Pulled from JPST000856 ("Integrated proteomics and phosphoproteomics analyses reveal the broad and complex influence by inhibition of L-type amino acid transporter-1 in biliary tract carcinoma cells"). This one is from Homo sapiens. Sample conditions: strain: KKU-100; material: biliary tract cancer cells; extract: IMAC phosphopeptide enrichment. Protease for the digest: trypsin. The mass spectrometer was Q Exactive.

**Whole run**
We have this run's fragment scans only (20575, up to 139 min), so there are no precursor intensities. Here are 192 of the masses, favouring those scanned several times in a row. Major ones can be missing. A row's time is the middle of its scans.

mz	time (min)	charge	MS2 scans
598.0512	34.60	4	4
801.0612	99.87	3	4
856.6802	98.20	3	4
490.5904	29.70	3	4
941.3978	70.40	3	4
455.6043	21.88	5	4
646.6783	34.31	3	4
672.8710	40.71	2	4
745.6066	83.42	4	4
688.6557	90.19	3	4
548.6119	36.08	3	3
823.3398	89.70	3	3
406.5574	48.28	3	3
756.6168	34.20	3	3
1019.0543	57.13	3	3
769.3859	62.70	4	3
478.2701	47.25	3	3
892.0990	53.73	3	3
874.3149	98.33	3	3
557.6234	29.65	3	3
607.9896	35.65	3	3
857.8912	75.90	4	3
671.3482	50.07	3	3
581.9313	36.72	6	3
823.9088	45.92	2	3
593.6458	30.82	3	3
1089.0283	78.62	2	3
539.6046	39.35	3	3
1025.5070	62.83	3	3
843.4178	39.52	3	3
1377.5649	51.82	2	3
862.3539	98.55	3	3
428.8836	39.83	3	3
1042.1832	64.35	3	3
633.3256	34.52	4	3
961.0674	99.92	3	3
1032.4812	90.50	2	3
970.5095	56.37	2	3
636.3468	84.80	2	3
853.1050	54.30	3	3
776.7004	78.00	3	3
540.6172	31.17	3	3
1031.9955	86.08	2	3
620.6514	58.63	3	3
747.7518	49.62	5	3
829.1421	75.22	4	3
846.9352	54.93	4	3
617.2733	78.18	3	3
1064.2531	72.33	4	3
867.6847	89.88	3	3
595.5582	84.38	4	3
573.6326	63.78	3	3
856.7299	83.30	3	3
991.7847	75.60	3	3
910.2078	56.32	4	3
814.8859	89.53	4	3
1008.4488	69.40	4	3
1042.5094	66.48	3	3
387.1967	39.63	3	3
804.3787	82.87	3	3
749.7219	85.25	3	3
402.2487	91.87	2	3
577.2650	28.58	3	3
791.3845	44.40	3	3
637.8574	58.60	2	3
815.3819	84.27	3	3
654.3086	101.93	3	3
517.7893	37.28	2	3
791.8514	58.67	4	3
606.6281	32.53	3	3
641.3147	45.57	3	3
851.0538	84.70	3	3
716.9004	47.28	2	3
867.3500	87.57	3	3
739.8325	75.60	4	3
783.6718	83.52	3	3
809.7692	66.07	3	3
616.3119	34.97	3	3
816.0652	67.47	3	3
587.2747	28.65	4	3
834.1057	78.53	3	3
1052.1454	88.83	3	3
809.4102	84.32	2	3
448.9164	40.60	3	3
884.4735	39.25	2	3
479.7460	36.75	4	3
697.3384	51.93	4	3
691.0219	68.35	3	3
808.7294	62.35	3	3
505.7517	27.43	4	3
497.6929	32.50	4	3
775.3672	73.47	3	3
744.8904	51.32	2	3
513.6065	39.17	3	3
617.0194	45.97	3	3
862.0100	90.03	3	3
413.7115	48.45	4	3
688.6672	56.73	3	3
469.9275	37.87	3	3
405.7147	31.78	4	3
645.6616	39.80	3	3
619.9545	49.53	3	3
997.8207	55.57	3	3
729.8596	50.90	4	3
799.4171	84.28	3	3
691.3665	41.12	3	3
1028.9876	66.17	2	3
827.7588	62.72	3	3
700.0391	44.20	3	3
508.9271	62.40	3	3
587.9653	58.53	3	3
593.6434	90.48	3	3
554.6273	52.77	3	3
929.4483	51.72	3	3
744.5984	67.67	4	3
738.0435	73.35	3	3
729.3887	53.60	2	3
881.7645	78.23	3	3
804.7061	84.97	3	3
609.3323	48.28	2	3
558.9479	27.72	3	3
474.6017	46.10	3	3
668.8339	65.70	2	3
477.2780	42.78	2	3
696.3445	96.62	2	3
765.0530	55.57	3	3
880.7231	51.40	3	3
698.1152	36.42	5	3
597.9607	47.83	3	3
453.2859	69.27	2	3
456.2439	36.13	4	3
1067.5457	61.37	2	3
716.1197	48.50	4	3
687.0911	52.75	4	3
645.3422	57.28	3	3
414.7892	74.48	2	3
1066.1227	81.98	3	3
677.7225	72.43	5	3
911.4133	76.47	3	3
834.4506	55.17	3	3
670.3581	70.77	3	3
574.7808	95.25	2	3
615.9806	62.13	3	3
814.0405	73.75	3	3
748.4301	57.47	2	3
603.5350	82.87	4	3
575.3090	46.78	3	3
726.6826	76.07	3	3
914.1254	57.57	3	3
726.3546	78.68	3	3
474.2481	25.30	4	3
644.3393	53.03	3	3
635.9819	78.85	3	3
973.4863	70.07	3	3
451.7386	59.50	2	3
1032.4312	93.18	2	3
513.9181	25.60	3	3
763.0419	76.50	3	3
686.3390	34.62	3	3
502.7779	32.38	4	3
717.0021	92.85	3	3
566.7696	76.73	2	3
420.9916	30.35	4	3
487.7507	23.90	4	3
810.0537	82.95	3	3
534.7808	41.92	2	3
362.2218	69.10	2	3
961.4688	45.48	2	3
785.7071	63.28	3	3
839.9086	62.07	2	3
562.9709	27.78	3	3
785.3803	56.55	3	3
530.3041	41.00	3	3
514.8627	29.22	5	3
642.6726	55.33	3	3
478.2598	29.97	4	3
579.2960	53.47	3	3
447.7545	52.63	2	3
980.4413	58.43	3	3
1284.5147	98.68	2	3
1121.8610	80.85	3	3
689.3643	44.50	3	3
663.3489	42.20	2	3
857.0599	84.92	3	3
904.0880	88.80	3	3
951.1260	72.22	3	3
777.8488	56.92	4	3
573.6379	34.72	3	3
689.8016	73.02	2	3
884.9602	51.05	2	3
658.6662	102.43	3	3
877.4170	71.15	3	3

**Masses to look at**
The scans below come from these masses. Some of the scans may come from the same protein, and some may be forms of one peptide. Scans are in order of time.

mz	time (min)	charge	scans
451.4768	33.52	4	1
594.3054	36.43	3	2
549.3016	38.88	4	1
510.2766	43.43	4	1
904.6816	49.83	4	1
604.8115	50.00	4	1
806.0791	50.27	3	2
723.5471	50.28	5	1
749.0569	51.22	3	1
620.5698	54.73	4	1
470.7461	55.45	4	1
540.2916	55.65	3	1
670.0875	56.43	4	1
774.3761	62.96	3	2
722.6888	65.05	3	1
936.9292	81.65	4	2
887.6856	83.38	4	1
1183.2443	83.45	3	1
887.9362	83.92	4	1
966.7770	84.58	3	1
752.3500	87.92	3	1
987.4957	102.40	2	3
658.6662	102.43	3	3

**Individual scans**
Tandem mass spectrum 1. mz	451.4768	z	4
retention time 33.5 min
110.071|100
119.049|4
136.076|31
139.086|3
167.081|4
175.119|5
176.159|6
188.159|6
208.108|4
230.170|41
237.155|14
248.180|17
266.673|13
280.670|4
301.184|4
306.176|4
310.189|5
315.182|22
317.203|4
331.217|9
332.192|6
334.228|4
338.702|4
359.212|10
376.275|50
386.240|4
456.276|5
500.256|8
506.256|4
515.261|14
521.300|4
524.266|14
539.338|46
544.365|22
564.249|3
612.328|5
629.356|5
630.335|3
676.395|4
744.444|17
Peptide call: (tmt)-SRSS(ph)PSTDHYK(tmt)
Match probability: 0.95
Could also be: n/a
Peak assignments: {"imm(H)": 110.071, "imm(Y)": 136.076, "tag ion": 230.170, "b(2)++": 237.155, "b(3)++": 280.670, "b(4)-H3PO4++": 315.182, "b(1)": 317.203, "y(3)++": 338.702, "y(1)": 376.275, "b(2)-NH3": 456.276, "b(8)-H3PO4++": 515.261, "y(2)": 539.338, "b(8)++": 564.249, "b(4)-H3PO4": 629.356, "y(3)": 676.395}

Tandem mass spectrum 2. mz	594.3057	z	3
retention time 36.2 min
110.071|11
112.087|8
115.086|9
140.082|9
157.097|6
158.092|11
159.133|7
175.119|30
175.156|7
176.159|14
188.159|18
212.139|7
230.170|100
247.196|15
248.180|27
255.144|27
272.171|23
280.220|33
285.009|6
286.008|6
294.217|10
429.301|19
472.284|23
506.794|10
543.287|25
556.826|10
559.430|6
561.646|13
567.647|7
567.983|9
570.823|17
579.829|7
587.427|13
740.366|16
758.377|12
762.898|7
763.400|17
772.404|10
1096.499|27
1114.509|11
Peptide call: (tmt)-K(tmt)PSGDS(ph)QPSSPR
Match probability: 0.95
Could also be: n/a
Peak assignments: {"imm(R-NH3)": 112.087, "y(1)-NH3": 158.092, "y(1)": 175.119, "tag ion": 230.170, "y(2)-NH3": 255.144, "y(2)": 272.171, "b(1)++": 294.217, "b(5)++": 472.284, "b(6)-H3PO4++": 506.794, "y(5)": 543.287, "a(1)": 559.430, "p-H3PO4+++": 561.646, "b(7)-H3PO4++": 570.823, "b(1)": 587.427, "y(7)-H3PO4": 740.366, "y(11)-H3PO4": 1096.499}

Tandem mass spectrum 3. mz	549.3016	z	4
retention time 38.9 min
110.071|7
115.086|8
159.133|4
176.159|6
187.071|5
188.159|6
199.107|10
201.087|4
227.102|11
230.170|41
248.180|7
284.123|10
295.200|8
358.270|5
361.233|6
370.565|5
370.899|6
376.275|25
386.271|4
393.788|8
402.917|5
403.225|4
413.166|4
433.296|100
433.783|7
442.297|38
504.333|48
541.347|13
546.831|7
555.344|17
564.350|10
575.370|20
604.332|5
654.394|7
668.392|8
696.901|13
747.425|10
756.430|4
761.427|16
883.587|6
Peptide call: (tmt)-RK(tmt)AS(ph)PEPEGEAAGK(tmt)
Match probability: 0.99
Could also be: n/a
Peak assignments: {"internal EG": 187.071, "internal PE-CO": 199.107, "internal EA": 201.087, "internal PE": 227.102, "tag ion": 230.170, "internal PEG": 284.123, "y(1)": 376.275, "b(1)": 386.271, "b(6)+++": 403.225, "internal EPEG": 413.166, "y(2)": 433.296, "b(4)-H3PO4++": 442.297, "y(3)": 504.333, "b(6)-H3PO4++": 555.344, "y(4)": 575.370, "b(6)++": 604.332, "b(8)-H3PO4++": 668.392, "b(9)-H3PO4++": 696.901, "y(6)": 761.427, "b(4)-H3PO4": 883.587}

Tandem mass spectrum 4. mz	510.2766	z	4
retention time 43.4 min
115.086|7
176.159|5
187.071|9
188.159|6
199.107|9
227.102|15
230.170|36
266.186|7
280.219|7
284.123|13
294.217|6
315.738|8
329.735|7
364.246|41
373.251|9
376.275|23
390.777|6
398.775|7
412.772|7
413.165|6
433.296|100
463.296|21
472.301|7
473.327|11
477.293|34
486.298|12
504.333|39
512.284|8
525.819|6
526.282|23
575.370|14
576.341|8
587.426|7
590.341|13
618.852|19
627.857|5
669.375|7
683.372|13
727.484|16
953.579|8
Relative to scan 3, the neutral mass is about 156.10 Da lighter. The peaks in common include that scan's y(1), y(2), y(3) and y(4). Shifted by that mass, divided by the ion's charge: that scan's b(6)++ to 526.282 (b(5)++ here).
Peptide call: (tmt)-K(tmt)AS(ph)PEPEGEAAGK(tmt)
Match probability: 0.99
Could also be: n/a
Peak assignments: {"internal EG": 187.071, "internal PE-CO": 199.107, "internal PE": 227.102, "tag ion": 230.170, "internal PEG": 284.123, "b(1)++": 294.217, "b(2)++": 329.735, "b(3)-H3PO4++": 364.246, "y(1)": 376.275, "b(4)-H3PO4++": 412.772, "internal EPEG": 413.165, "y(2)": 433.296, "b(5)-H3PO4++": 477.293, "y(3)": 504.333, "b(6)-H3PO4++": 525.819, "b(5)++": 526.282, "y(4)": 575.370, "b(1)": 587.426, "b(7)-H3PO4++": 590.341, "b(8)-H3PO4++": 618.852, "b(9)-H3PO4++": 683.372, "b(3)-H3PO4": 727.484, "b(5)-H3PO4": 953.579}

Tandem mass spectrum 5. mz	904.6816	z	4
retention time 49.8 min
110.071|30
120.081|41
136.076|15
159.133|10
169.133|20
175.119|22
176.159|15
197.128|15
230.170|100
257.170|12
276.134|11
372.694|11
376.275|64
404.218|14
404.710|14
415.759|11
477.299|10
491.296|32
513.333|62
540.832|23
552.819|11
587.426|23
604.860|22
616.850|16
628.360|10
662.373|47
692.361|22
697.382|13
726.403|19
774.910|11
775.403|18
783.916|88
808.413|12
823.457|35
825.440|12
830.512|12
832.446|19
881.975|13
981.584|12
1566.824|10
Peptide call: (tmt)-K(tmt)HQEVQDQDPVFQGSDSSGYQS(ph)DHK(tmt) with an M+2 precursor
Match probability: 0.70
Could also be: (tmt)-K(tmt)HQEVQDQDPVFQGSDSSGY(ph)QSDHK(tmt) with an M+2 precursor - 0.10; (tmt)-K(tmt)HQEVQDQDPVFQ(deam)GSDSSGYQS(ph)DHK(tmt) with an M+1 precursor - 0.05
Peak assignments for the leading candidate: {"imm(H)": 110.071, "imm(F)": 120.081, "imm(Y)": 136.076, "internal PV-CO": 169.133, "internal PV": 197.128, "tag ion": 230.170, "y(2)++": 257.170, "internal FQ": 276.134, "y(1)": 376.275, "b(4)++": 491.296, "y(2)": 513.333, "b(5)++": 540.832, "b(1)": 587.426, "b(6)++": 604.860, "y(3)": 628.360, "b(7)++": 662.373, "y(4)-H3PO4": 697.382, "b(8)++": 726.403, "b(9)-H2O++": 774.910, "b(9)-NH3++": 775.403, "b(9)++": 783.916, "y(5)-H3PO4": 825.440, "b(10)++": 832.446, "b(11)++": 881.975, "b(4)": 981.584, "b(9)": 1566.824}

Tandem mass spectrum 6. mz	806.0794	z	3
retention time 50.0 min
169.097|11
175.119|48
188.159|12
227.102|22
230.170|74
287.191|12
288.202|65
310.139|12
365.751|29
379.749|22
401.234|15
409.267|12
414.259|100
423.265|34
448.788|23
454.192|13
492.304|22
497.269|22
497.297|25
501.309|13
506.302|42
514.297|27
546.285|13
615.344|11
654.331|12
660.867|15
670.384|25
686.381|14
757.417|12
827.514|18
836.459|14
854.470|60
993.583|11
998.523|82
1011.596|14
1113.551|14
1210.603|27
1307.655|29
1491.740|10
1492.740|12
Peptide call: (tmt)-GNK(tmt)S(ph)PSPPDGSPAATPEIR
Match probability: 0.95
Could also be: n/a
Peak assignments: {"internal PA": 169.097, "y(1)": 175.119, "internal PE": 227.102, "tag ion": 230.170, "b(1)": 287.191, "y(2)": 288.202, "internal PPD": 310.139, "b(3)++": 379.749, "b(2)": 401.234, "b(4)-H3PO4++": 414.259, "internal PPDGS": 454.192, "y(4)-NH3": 497.269, "b(6)-H3PO4++": 506.302, "y(4)": 514.297, "b(6)-H2O++": 546.285, "y(5)": 615.344, "y(13)++": 654.331, "b(9)-H3PO4++": 660.867, "y(6)": 686.381, "y(7)": 757.417, "b(4)-H3PO4": 827.514, "y(8)-H2O": 836.459, "y(8)": 854.470, "y(10)": 998.523, "b(6)-H3PO4": 1011.596, "y(11)": 1113.551, "y(12)": 1210.603, "y(13)": 1307.655, "y(15)": 1491.740, "y(15) isotope": 1492.740}

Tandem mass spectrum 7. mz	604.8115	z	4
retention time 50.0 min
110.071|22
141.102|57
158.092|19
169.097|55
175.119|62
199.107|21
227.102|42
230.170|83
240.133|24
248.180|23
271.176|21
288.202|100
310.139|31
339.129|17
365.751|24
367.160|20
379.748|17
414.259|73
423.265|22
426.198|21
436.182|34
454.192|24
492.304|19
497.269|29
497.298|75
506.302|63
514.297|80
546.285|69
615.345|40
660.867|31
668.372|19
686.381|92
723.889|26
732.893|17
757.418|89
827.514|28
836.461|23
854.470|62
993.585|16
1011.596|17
The same neutral mass as scan 6, in a different charge state and at about the same time. Shared peaks include that scan's b(3)++, y(1), y(2), y(4), y(5), y(6), y(7) and y(8).
Peptide call: (tmt)-GNK(tmt)S(ph)PSPPDGSPAATPEIR
Match probability: 0.75
Could also be: (tmt)-GNK(tmt)SPS(ph)PPDGSPAATPEIR - 0.20
Peak assignments for the leading candidate: {"internal PA-CO": 141.102, "y(1)-NH3": 158.092, "internal PA": 169.097, "y(1)": 175.119, "internal TP": 199.107, "internal PE": 227.102, "tag ion": 230.170, "internal PAA": 240.133, "y(2)-NH3": 271.176, "y(2)": 288.202, "internal PPD": 310.139, "internal PPDG": 367.160, "b(3)++": 379.748, "b(4)-H3PO4++": 414.259, "internal PPDGS": 454.192, "y(4)-NH3": 497.269, "b(6)-H3PO4++": 506.302, "y(4)": 514.297, "b(6)-H2O++": 546.285, "y(5)": 615.345, "b(9)-H3PO4++": 660.867, "y(6)-H2O": 668.372, "y(6)": 686.381, "b(11)-H3PO4++": 732.893, "y(7)": 757.418, "b(4)-H3PO4": 827.514, "y(8)-H2O": 836.461, "y(8)": 854.470, "b(6)-H3PO4": 1011.596}

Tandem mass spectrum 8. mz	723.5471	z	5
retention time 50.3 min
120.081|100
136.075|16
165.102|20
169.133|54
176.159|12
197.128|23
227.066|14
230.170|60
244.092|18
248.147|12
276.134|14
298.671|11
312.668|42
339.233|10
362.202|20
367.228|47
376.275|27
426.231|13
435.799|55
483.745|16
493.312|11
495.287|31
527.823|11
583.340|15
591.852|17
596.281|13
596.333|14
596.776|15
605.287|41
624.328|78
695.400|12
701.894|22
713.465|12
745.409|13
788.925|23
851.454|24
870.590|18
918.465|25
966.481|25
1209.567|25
Peptide call: (tmt)-HQEVQDQDPVFQGSDSSGYQS(ph)DHK(tmt)K(tmt)
Match probability: 0.98
Could also be: n/a
Peak assignments: {"imm(F)": 120.081, "imm(Y)": 136.075, "internal PV-CO": 169.133, "internal PV": 197.128, "tag ion": 230.170, "internal QD": 244.092, "b(2)++": 248.147, "internal FQ": 276.134, "b(3)++": 312.668, "a(1)": 339.233, "b(4)++": 362.202, "b(1)": 367.228, "y(1)": 376.275, "b(5)++": 426.231, "y(3)++": 435.799, "b(6)++": 483.745, "y(4)++": 493.312, "b(2)": 495.287, "y(5)-H3PO4++": 527.823, "y(6)-H3PO4++": 591.852, "b(8)-H2O++": 596.281, "a(3)": 596.333, "b(8)-NH3++": 596.776, "b(8)++": 605.287, "b(3)": 624.328, "y(8)-H3PO4++": 701.894, "y(9)-H3PO4++": 745.409, "y(10)-H3PO4++": 788.925, "b(5)": 851.454, "y(3)": 870.590, "y(13)-H3PO4++": 918.465, "b(6)": 966.481, "b(8)": 1209.567}

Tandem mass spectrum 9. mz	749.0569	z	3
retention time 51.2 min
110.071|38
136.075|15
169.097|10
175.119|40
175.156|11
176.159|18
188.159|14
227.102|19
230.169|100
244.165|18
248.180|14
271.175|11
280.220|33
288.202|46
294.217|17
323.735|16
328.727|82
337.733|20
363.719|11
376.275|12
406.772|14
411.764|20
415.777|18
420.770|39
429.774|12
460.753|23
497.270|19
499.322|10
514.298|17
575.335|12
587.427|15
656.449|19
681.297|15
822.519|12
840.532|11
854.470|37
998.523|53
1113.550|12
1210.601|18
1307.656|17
Against scan 6, the neutral mass is about 171.07 Da lighter. Recurring here: scan 6's y(1), y(2), y(4), y(8), y(10), y(11), y(12) and y(13). Shifted by that mass, divided by the ion's charge: scan 6's b(3)++ to 294.217 (b(1)++ here).
Peptide call: (tmt)-K(tmt)S(ph)PSPPDGSPAATPEIR
Match probability: 0.70
Could also be: (tmt)-K(tmt)SPS(ph)PPDGSPAATPEIR - 0.30
Peak assignments for the leading candidate: {"internal PA": 169.097, "y(1)": 175.119, "internal PE": 227.102, "tag ion": 230.169, "y(2)-NH3": 271.175, "y(2)": 288.202, "b(1)++": 294.217, "b(2)-H3PO4++": 328.727, "b(4)-H3PO4++": 420.770, "b(4)-H2O++": 460.753, "y(4)-NH3": 497.270, "y(4)": 514.298, "b(7)-H3PO4++": 575.335, "b(1)": 587.427, "b(2)-H3PO4": 656.449, "b(4)-H3PO4": 840.532, "y(8)": 854.470, "y(10)": 998.523, "y(11)": 1113.550, "y(12)": 1210.601, "y(13)": 1307.656}

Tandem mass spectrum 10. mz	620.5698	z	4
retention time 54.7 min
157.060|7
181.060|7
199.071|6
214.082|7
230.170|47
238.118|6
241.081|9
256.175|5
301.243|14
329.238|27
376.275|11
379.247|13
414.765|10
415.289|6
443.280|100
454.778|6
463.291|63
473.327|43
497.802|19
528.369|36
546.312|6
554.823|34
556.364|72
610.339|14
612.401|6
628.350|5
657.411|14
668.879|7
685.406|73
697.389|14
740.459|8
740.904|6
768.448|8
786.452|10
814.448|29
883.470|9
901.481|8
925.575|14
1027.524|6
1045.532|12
Peptide call: (tmt)-VNLEESSGVENS(ph)PAGARPK(tmt)
Match probability: 0.99
Could also be: n/a
Peak assignments: {"tag ion": 230.170, "a(1)": 301.243, "b(1)": 329.238, "y(1)": 376.275, "y(5)++": 379.247, "y(6)++": 414.765, "a(2)": 415.289, "b(2)": 443.280, "y(7)-NH3++": 454.778, "y(7)++": 463.291, "y(2)": 473.327, "y(8)-H3PO4++": 497.802, "a(3)": 528.369, "y(9)-H3PO4++": 554.823, "b(3)": 556.364, "y(3)-NH3": 612.401, "a(4)": 657.411, "y(11)-H3PO4++": 668.879, "b(4)": 685.406, "y(12)-H3PO4++": 697.389, "y(5)-NH3": 740.459, "y(13)-H3PO4++": 740.904, "a(5)": 786.452, "b(5)": 814.448, "b(6)-H2O": 883.470, "b(6)": 901.481, "y(7)": 925.575, "b(8)-H2O": 1027.524, "b(8)": 1045.532}

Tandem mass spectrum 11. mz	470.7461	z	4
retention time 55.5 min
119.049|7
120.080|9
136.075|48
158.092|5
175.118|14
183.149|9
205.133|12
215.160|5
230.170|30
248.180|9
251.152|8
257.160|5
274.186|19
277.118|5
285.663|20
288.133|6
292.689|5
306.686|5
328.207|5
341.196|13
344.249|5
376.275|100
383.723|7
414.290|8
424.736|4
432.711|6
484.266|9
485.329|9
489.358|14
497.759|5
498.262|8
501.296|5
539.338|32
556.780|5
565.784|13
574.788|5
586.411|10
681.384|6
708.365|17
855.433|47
Peptide call: (tmt)-RDS(ph)LTGSSDLYK(tmt)
Match probability: 0.75
Could also be: (tmt)-RDSLTGSS(ph)DLYK(tmt) - 0.05; (tmt)-RDSLTGS(ph)SDLYK(tmt) - 0.05
Peak assignments for the leading candidate: {"imm(Y)": 136.075, "tag ion": 230.170, "b(2)++": 251.152, "b(3)-H3PO4++": 285.663, "y(1)": 376.275, "b(5)-H2O++": 432.711, "b(2)-NH3": 484.266, "b(2)": 501.296, "y(2)": 539.338, "b(9)-H3PO4++": 565.784}

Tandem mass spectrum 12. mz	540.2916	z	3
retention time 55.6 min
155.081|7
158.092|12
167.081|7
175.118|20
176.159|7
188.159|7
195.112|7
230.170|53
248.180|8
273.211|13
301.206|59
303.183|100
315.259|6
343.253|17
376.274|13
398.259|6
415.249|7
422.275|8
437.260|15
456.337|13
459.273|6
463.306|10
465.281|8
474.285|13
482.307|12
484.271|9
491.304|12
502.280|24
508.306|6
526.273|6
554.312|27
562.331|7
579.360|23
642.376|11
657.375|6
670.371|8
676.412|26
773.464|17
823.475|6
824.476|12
Peptide call: (tmt)-APSS(ph)PPPPPPPLR
Match probability: 0.75
Could also be: (tmt)-APS(ph)SPPPPPPPLR - 0.25
Peak assignments for the leading candidate: {"y(1)-NH3": 158.092, "y(1)": 175.118, "tag ion": 230.170, "a(1)": 273.211, "b(1)": 301.206, "b(2)": 398.259, "y(4)-NH3": 465.281, "y(4)": 482.307, "b(4)-H3PO4": 554.312, "y(5)-NH3": 562.331, "y(5)": 579.360, "y(6)": 676.412, "y(7)": 773.464}

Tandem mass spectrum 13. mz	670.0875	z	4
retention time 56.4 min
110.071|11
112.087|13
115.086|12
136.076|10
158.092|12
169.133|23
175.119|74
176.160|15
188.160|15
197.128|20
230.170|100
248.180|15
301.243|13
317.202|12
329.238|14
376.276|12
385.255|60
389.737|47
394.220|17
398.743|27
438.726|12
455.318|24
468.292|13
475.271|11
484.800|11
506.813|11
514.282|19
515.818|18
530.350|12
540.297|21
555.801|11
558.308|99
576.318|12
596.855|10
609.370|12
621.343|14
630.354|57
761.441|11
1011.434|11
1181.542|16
Peptide call: (tmt)-SGTT(ph)PK(tmt)PVINST(ph)PGRT(ph)PLR
Match probability: 0.45
Could also be: (tmt)-SGTTPK(tmt)PVINS(ph)T(ph)PGRT(ph)PLR - 0.25; (tmt)-SGTT(ph)PK(tmt)PVINS(ph)TPGRT(ph)PLR - 0.15
Peak assignments for the leading candidate: {"imm(R-NH3)": 112.087, "y(1)-NH3": 158.092, "y(1)": 175.119, "tag ion": 230.170, "b(1)": 317.202, "y(3)": 385.255, "y(7)-H3PO4++": 389.737, "y(7)++": 438.726, "y(4)-H3PO4": 468.292, "b(3)": 475.271, "b(6)-H3PO4++": 506.813, "b(6)++": 555.801, "b(4)-H3PO4": 558.308}

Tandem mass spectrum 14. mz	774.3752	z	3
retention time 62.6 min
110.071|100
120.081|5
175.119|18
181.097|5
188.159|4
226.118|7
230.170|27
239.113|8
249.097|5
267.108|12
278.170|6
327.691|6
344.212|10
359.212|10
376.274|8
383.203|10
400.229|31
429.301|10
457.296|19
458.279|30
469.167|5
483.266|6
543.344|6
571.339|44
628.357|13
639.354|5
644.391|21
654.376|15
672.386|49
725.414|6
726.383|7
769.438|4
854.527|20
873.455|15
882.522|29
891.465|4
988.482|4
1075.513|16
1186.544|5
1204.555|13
Peptide call: (tmt)-GGLNTPLHESDFSGVT(ph)PQR
Match probability: 0.98
Could also be: n/a
Peak assignments: {"imm(H)": 110.071, "imm(F)": 120.081, "y(1)": 175.119, "internal PQ": 226.118, "tag ion": 230.170, "internal HE-CO": 239.113, "internal HE-H2O": 249.097, "internal HE": 267.108, "b(2)": 344.212, "y(3)-NH3": 383.203, "y(3)": 400.229, "a(3)": 429.301, "b(3)": 457.296, "internal HESD": 469.167, "y(4)-H3PO4": 483.266, "a(4)": 543.344, "b(4)": 571.339, "y(6)-H3PO4": 639.354, "a(5)": 644.391, "b(5)-H2O": 654.376, "b(5)": 672.386, "y(7)-H3PO4": 726.383, "b(6)": 769.438, "a(7)": 854.527, "y(8)-H3PO4": 873.455, "b(7)": 882.522, "y(9)-H3PO4": 988.482, "y(10)-H3PO4": 1075.513, "y(11)-H3PO4": 1204.555}

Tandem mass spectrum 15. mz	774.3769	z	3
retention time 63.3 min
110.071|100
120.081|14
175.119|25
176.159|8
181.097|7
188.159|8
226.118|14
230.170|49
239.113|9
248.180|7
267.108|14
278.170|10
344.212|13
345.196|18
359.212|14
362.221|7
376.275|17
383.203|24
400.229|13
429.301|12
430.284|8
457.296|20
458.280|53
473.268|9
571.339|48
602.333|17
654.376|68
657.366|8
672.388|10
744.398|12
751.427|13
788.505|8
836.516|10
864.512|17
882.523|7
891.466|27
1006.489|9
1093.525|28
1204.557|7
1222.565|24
Same precursor as scan 14. A modification may sit on another residue here, which would move the fragments between the two sites. The peaks in common include that scan's b(2), b(3), b(4), y(1) and y(3).
Peptide call: (tmt)-GGLNT(ph)PLHESDFSGVTPQR
Match probability: 0.98
Could also be: n/a
Peak assignments: {"imm(H)": 110.071, "imm(F)": 120.081, "y(1)": 175.119, "internal PQ": 226.118, "tag ion": 230.170, "internal HE-CO": 239.113, "internal HE": 267.108, "b(2)": 344.212, "y(3)-NH3": 383.203, "y(3)": 400.229, "a(3)": 429.301, "b(3)": 457.296, "b(4)": 571.339, "b(5)-H3PO4": 654.376, "y(6)": 657.366, "y(7)": 744.398, "b(6)-H3PO4": 751.427, "b(7)-H3PO4": 864.512, "y(8)": 891.466, "y(9)": 1006.489, "y(10)": 1093.525, "y(11)-H2O": 1204.557, "y(11)": 1222.565}

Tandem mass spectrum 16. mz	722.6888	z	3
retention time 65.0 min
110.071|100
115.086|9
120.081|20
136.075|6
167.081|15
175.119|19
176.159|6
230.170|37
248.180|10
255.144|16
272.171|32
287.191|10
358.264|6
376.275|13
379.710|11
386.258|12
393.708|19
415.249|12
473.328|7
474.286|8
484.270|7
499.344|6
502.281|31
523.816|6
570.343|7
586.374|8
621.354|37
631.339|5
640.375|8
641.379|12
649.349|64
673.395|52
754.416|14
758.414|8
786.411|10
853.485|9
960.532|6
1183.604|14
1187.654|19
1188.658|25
Peptide call: (tmt)-GQSFHVNSEVNSVLS(ph)PR
Match probability: 0.80
Could also be: (tmt)-GQSFHVNSEVNS(ph)VLSPR - 0.20
Peak assignments for the leading candidate: {"imm(H)": 110.071, "imm(F)": 120.081, "y(1)": 175.119, "tag ion": 230.170, "y(2)-NH3": 255.144, "y(2)": 272.171, "b(1)": 287.191, "b(5)++": 393.708, "b(2)": 415.249, "a(3)": 474.286, "b(3)-H2O": 484.270, "b(3)": 502.281, "a(4)": 621.354, "b(4)-H2O": 631.339, "y(6)-H3PO4": 640.375, "b(4)": 649.349, "y(7)-H3PO4": 754.416, "a(5)": 758.414, "b(5)": 786.411, "y(8)-H3PO4": 853.485, "y(11)-H3PO4": 1183.604}

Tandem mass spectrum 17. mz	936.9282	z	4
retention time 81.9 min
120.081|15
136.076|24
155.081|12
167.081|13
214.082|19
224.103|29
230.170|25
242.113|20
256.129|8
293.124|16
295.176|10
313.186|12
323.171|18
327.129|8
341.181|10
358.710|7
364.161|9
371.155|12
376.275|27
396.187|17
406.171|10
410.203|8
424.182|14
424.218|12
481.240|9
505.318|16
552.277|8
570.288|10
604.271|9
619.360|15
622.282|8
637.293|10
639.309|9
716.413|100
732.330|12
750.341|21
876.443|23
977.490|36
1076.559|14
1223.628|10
Peptide call: unknown

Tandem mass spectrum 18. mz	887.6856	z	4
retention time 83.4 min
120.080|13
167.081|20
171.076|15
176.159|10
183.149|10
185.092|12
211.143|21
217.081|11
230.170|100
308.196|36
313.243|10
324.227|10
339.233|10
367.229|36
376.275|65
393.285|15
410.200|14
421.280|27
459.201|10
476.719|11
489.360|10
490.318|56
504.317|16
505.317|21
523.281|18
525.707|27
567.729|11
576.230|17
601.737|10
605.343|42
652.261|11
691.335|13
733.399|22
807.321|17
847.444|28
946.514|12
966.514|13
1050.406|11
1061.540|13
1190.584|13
Peptide call: (tmt)-HSS(ph)GEQDTSTLPSPPLLTTVEDVNQDNK(tmt)
Match probability: 0.60
Could also be: (tmt)-HS(ph)SGEQDTSTLPSPPLLTTVEDVNQDNK(tmt) - 0.30
Peak assignments for the leading candidate: {"internal PS-H2O": 167.081, "internal LP-CO": 183.149, "internal PS": 185.092, "internal LP": 211.143, "internal DT": 217.081, "tag ion": 230.170, "internal PPL": 308.196, "internal PLL": 324.227, "a(1)": 339.233, "b(1)": 367.229, "y(1)": 376.275, "internal PPLL": 421.280, "b(7)-H3PO4++": 476.719, "y(2)": 490.318, "b(3)-H3PO4": 523.281, "b(7)++": 525.707, "b(8)++": 576.230, "y(3)": 605.343, "y(4)": 733.399, "b(5)": 807.321, "y(5)": 847.444, "y(6)": 946.514, "b(7)": 1050.406, "y(7)": 1061.540, "y(8)": 1190.584}

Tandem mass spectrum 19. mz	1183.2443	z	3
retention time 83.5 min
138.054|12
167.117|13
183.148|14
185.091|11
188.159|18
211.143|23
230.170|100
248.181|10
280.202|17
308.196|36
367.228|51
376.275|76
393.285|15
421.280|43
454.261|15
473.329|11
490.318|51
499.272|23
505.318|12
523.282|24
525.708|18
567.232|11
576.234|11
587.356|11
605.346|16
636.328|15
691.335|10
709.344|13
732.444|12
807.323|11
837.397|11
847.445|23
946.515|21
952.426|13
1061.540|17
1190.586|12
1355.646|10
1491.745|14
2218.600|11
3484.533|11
Peptide call: (tmt)-HSS(ph)GEQDTSTLPSPPLLTTVEDVNQDNK(tmt)
Match probability: 0.95
Could also be: n/a
Peak assignments: {"internal LP-CO": 183.148, "internal PS": 185.091, "internal LP": 211.143, "tag ion": 230.170, "internal PPL": 308.196, "b(1)": 367.228, "y(1)": 376.275, "internal PPLL": 421.280, "b(2)": 454.261, "y(2)": 490.318, "b(3)-H3PO4": 523.282, "b(7)++": 525.708, "b(8)-H2O++": 567.232, "b(8)++": 576.234, "y(3)": 605.346, "y(9)-H2O++": 636.328, "b(5)-H3PO4": 709.344, "b(5)": 807.323, "b(6)-H3PO4": 837.397, "y(5)": 847.445, "y(6)": 946.515, "b(7)-H3PO4": 952.426, "y(7)": 1061.540, "y(8)": 1190.586, "y(11)": 1491.745}

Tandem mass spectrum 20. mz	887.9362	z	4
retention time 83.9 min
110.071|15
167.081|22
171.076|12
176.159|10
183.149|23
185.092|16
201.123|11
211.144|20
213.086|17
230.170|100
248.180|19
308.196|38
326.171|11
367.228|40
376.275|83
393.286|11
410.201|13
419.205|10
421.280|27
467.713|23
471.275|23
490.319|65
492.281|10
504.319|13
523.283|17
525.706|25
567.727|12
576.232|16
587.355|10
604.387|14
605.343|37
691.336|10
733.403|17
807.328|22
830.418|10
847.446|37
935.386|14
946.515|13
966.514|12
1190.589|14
Peptide call: (tmt)-HSS(ph)GEQDTSTLPSPPLLTTVEDVNQDNK(tmt) with an M+1 precursor
Match probability: 0.60
Could also be: (tmt)-HS(ph)SGEQDTSTLPSPPLLTTVEDVNQDNK(tmt) with an M+1 precursor - 0.30
Peak assignments for the leading candidate: {"imm(H)": 110.071, "internal PS-H2O": 167.081, "internal LP-CO": 183.149, "internal PS": 185.092, "internal TV": 201.123, "internal LP": 211.144, "tag ion": 230.170, "internal PPL": 308.196, "b(1)": 367.228, "y(1)": 376.275, "b(6)-H3PO4++": 419.205, "internal PPLL": 421.280, "y(2)": 490.319, "internal PSPPL": 492.281, "b(3)-H3PO4": 523.283, "b(7)++": 525.706, "b(8)++": 576.232, "y(3)": 605.343, "y(4)": 733.403, "b(5)": 807.328, "y(5)-NH3": 830.418, "y(5)": 847.446, "b(6)": 935.386, "y(6)": 946.515, "y(8)": 1190.589}

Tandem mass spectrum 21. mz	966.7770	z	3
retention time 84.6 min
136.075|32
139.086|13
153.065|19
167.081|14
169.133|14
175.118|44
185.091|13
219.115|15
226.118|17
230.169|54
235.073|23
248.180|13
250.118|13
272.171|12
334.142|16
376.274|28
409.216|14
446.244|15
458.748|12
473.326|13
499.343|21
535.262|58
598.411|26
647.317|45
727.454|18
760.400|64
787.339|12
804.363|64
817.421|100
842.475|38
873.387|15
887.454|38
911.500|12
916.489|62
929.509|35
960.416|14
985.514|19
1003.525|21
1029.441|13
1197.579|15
Peptide call: (tmt)-SESGGLGVSM(ox)VEYVLSSS(ph)PGDSC(cam)LR
Match probability: 0.85
Could also be: (tmt)-SESGGLGVSM(ox)VEYVLSS(ph)SPGDSC(cam)LR - 0.05
Peak assignments for the leading candidate: {"imm(Y)": 136.075, "y(1)": 175.118, "tag ion": 230.169, "internal SM(ox)": 235.073, "internal VSM(ox)": 334.142, "b(2)": 446.244, "y(4)": 535.262, "b(5)": 647.317, "b(6)": 760.400, "y(7)-NH3": 787.339, "y(7)": 804.363, "b(7)": 817.421, "y(8)-H3PO4": 873.387, "b(8)": 916.489, "y(9)-H3PO4": 960.416, "b(9)-H2O": 985.514, "b(9)": 1003.525}

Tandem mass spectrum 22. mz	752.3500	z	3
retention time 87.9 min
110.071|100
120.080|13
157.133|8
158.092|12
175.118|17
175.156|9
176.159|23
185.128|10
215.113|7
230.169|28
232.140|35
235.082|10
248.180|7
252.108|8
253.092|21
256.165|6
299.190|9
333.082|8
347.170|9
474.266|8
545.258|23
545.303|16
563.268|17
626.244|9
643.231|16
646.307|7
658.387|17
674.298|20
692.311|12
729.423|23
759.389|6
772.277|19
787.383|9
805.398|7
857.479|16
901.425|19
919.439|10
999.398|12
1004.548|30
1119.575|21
Peptide call: (tmt)-S(ph)MDELNHDFQALALEGR
Match probability: 0.99
Could also be: n/a
Peak assignments: {"imm(H)": 110.071, "imm(F)": 120.080, "internal AL-CO": 157.133, "y(1)-NH3": 158.092, "y(1)": 175.118, "internal AL": 185.128, "y(2)-NH3": 215.113, "tag ion": 230.169, "y(2)": 232.140, "internal NH": 252.108, "internal HD": 253.092, "internal ALA": 256.165, "internal FQA": 347.170, "y(4)": 474.266, "b(3)-H3PO4": 545.258, "y(5)": 545.303, "b(8)++": 626.244, "b(3)": 643.231, "y(6)": 658.387, "b(4)-H3PO4": 674.298, "y(7)": 729.423, "b(4)": 772.277, "b(5)-H3PO4": 787.383, "y(8)": 857.479, "b(6)-H3PO4": 901.425, "b(6)": 999.398, "y(9)": 1004.548, "y(10)": 1119.575}

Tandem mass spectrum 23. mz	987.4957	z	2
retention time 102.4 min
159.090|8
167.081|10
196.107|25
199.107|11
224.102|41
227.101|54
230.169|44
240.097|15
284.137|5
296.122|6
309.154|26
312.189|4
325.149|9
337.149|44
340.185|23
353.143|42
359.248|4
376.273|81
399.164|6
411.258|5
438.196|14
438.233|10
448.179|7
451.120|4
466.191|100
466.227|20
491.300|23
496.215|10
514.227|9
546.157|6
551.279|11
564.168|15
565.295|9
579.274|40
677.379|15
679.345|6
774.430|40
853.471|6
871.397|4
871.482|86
Peptide call: (ac)-AGS(ph)PELVVLDPPWDK(tmt)
Match probability: 0.99
Could also be: n/a
Peak assignments: {"imm(W)": 159.090, "internal PE-CO": 199.107, "internal PE": 227.101, "tag ion": 230.169, "b(3)-H3PO4": 240.097, "internal PW": 284.137, "b(4)-H3PO4": 337.149, "internal PEL": 340.185, "y(1)-NH3": 359.248, "y(1)": 376.273, "internal PWD": 399.164, "internal GS(ph)PE": 451.120, "b(5)-H3PO4": 466.191, "y(2)": 491.300, "internal DPPW": 496.215, "b(5)-H2O": 546.157, "b(5)": 564.168, "b(6)-H3PO4": 579.274, "y(3)": 677.379, "y(4)": 774.430, "y(5)-H2O": 853.471, "y(5)": 871.482}

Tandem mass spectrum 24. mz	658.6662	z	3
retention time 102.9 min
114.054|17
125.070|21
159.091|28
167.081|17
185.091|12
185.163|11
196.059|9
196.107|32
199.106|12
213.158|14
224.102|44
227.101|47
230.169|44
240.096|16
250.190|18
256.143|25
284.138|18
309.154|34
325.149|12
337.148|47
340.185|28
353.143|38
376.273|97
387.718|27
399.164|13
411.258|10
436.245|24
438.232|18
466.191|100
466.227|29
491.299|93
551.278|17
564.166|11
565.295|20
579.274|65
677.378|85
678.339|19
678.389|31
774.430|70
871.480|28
The same neutral mass as scan 23, at another charge. Shared peaks include that scan's b(5), y(1), y(2), y(3), y(4) and y(5).
Peptide call: (ac)-AGS(ph)PELVVLDPPWDK(tmt)
Match probability: 0.99
Could also be: n/a
Peak assignments: {"b(1)": 114.054, "imm(W)": 159.091, "internal LV-CO": 185.163, "internal PE-CO": 199.106, "internal LV": 213.158, "internal PE": 227.101, "tag ion": 230.169, "b(3)-H3PO4": 240.096, "internal PW-CO": 256.143, "internal PW": 284.138, "b(4)-H3PO4": 337.148, "internal PEL": 340.185, "y(1)": 376.273, "y(4)++": 387.718, "internal PWD": 399.164, "y(5)++": 436.245, "b(5)-H3PO4": 466.191, "y(2)": 491.299, "b(5)": 564.166, "b(6)-H3PO4": 579.274, "y(3)": 677.378, "b(7)-H3PO4": 678.339, "y(4)": 774.430, "y(5)": 871.480}

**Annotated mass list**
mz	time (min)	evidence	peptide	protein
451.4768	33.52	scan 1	(tmt)-SRSS(ph)PSTDHYK(tmt)	SHROOM2
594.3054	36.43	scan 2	(tmt)-K(tmt)PSGDS(ph)QPSSPR	ARHGAP39
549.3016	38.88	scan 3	(tmt)-RK(tmt)AS(ph)PEPEGEAAGK(tmt)	IRF2BP1
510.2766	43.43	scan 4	(tmt)-K(tmt)AS(ph)PEPEGEAAGK(tmt)	IRF2BP1
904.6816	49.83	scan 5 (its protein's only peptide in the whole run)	(tmt)-K(tmt)HQEVQDQDPVFQGSDSSGYQS(ph)DHK(tmt) with an M+2 precursor (modification uncertain)	POLR1F (rests on one peptide)
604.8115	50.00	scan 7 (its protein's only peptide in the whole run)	(tmt)-GNK(tmt)S(ph)PSPPDGSPAATPEIR (site uncertain)	BIN1 (rests on one peptide)
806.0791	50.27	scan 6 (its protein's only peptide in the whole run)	(tmt)-GNK(tmt)S(ph)PSPPDGSPAATPEIR	BIN1 (rests on one peptide)
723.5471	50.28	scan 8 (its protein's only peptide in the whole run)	(tmt)-HQEVQDQDPVFQGSDSSGYQS(ph)DHK(tmt)K(tmt)	POLR1F (rests on one peptide)
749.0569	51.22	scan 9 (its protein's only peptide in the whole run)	(tmt)-K(tmt)S(ph)PSPPDGSPAATPEIR (site uncertain)	BIN1 (rests on one peptide)
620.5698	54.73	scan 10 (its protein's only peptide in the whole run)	(tmt)-VNLEESSGVENS(ph)PAGARPK(tmt)	SCFD1 (rests on one peptide)
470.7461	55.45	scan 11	(tmt)-RDS(ph)LTGSSDLYK(tmt) (site uncertain)	PUM1
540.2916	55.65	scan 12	(tmt)-APSS(ph)PPPPPPPLR (site uncertain)	SHROOM2
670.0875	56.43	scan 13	(tmt)-SGTT(ph)PK(tmt)PVINST(ph)PGRT(ph)PLR (site uncertain)	CDC5L
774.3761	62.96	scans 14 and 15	(tmt)-GGLNTPLHESDFSGVT(ph)PQR	CDC5L
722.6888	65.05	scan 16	(tmt)-GQSFHVNSEVNSVLS(ph)PR (site uncertain)	PUM1
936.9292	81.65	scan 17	no label	-
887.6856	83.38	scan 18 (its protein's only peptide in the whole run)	(tmt)-HSS(ph)GEQDTSTLPSPPLLTTVEDVNQDNK(tmt) (site uncertain)	GARRE1 (rests on one peptide)
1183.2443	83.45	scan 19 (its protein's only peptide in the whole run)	(tmt)-HSS(ph)GEQDTSTLPSPPLLTTVEDVNQDNK(tmt)	GARRE1 (rests on one peptide)
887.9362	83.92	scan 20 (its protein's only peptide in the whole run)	(tmt)-HSS(ph)GEQDTSTLPSPPLLTTVEDVNQDNK(tmt) with an M+1 precursor (site uncertain)	GARRE1 (rests on one peptide)
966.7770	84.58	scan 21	(tmt)-SESGGLGVSM(ox)VEYVLSSS(ph)PGDSC(cam)LR (site uncertain)	PUM1
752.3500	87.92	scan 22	(tmt)-S(ph)MDELNHDFQALALEGR	PUM1
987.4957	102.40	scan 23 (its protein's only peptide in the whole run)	(ac)-AGS(ph)PELVVLDPPWDK(tmt)	NSL1 (rests on one peptide)
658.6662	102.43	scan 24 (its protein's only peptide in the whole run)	(ac)-AGS(ph)PELVVLDPPWDK(tmt)	NSL1 (rests on one peptide)

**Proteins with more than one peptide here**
- Scans 1 and 12: 2 peptides of Protein Shroom2 (SHROOM2, Q13796). These scans cover residues 310-322 and 919-929 of its 1616 residues.
- Scans 3 and 4: 2 peptides of Interferon regulatory factor 2-binding protein 1 (IRF2BP1, Q8IU81). These scans cover residues 381-394 of its 584 residues.
- Scans 5 and 8: 2 peptides of DNA-directed RNA polymerase I subunit RPA43 (POLR1F, Q3B726). These scans cover residues 283-308 of its 338 residues.
- Scans 6, 7 and 9: 2 peptides of Myc box-dependent-interacting protein 1 (BIN1, O00499). These scans cover residues 293-311 of its 593 residues.
- Scans 11, 16, 21 and 22: 4 peptides of Pumilio homolog 1 (PUM1, Q14671). These scans cover residues 124-140, 195-236 and 707-718 of its 1186 residues.
- Scans 13, 14 and 15: 2 peptides of Cell division cycle 5-like protein (CDC5L, Q99459). These scans cover residues 381-399 and 427-445 of its 802 residues.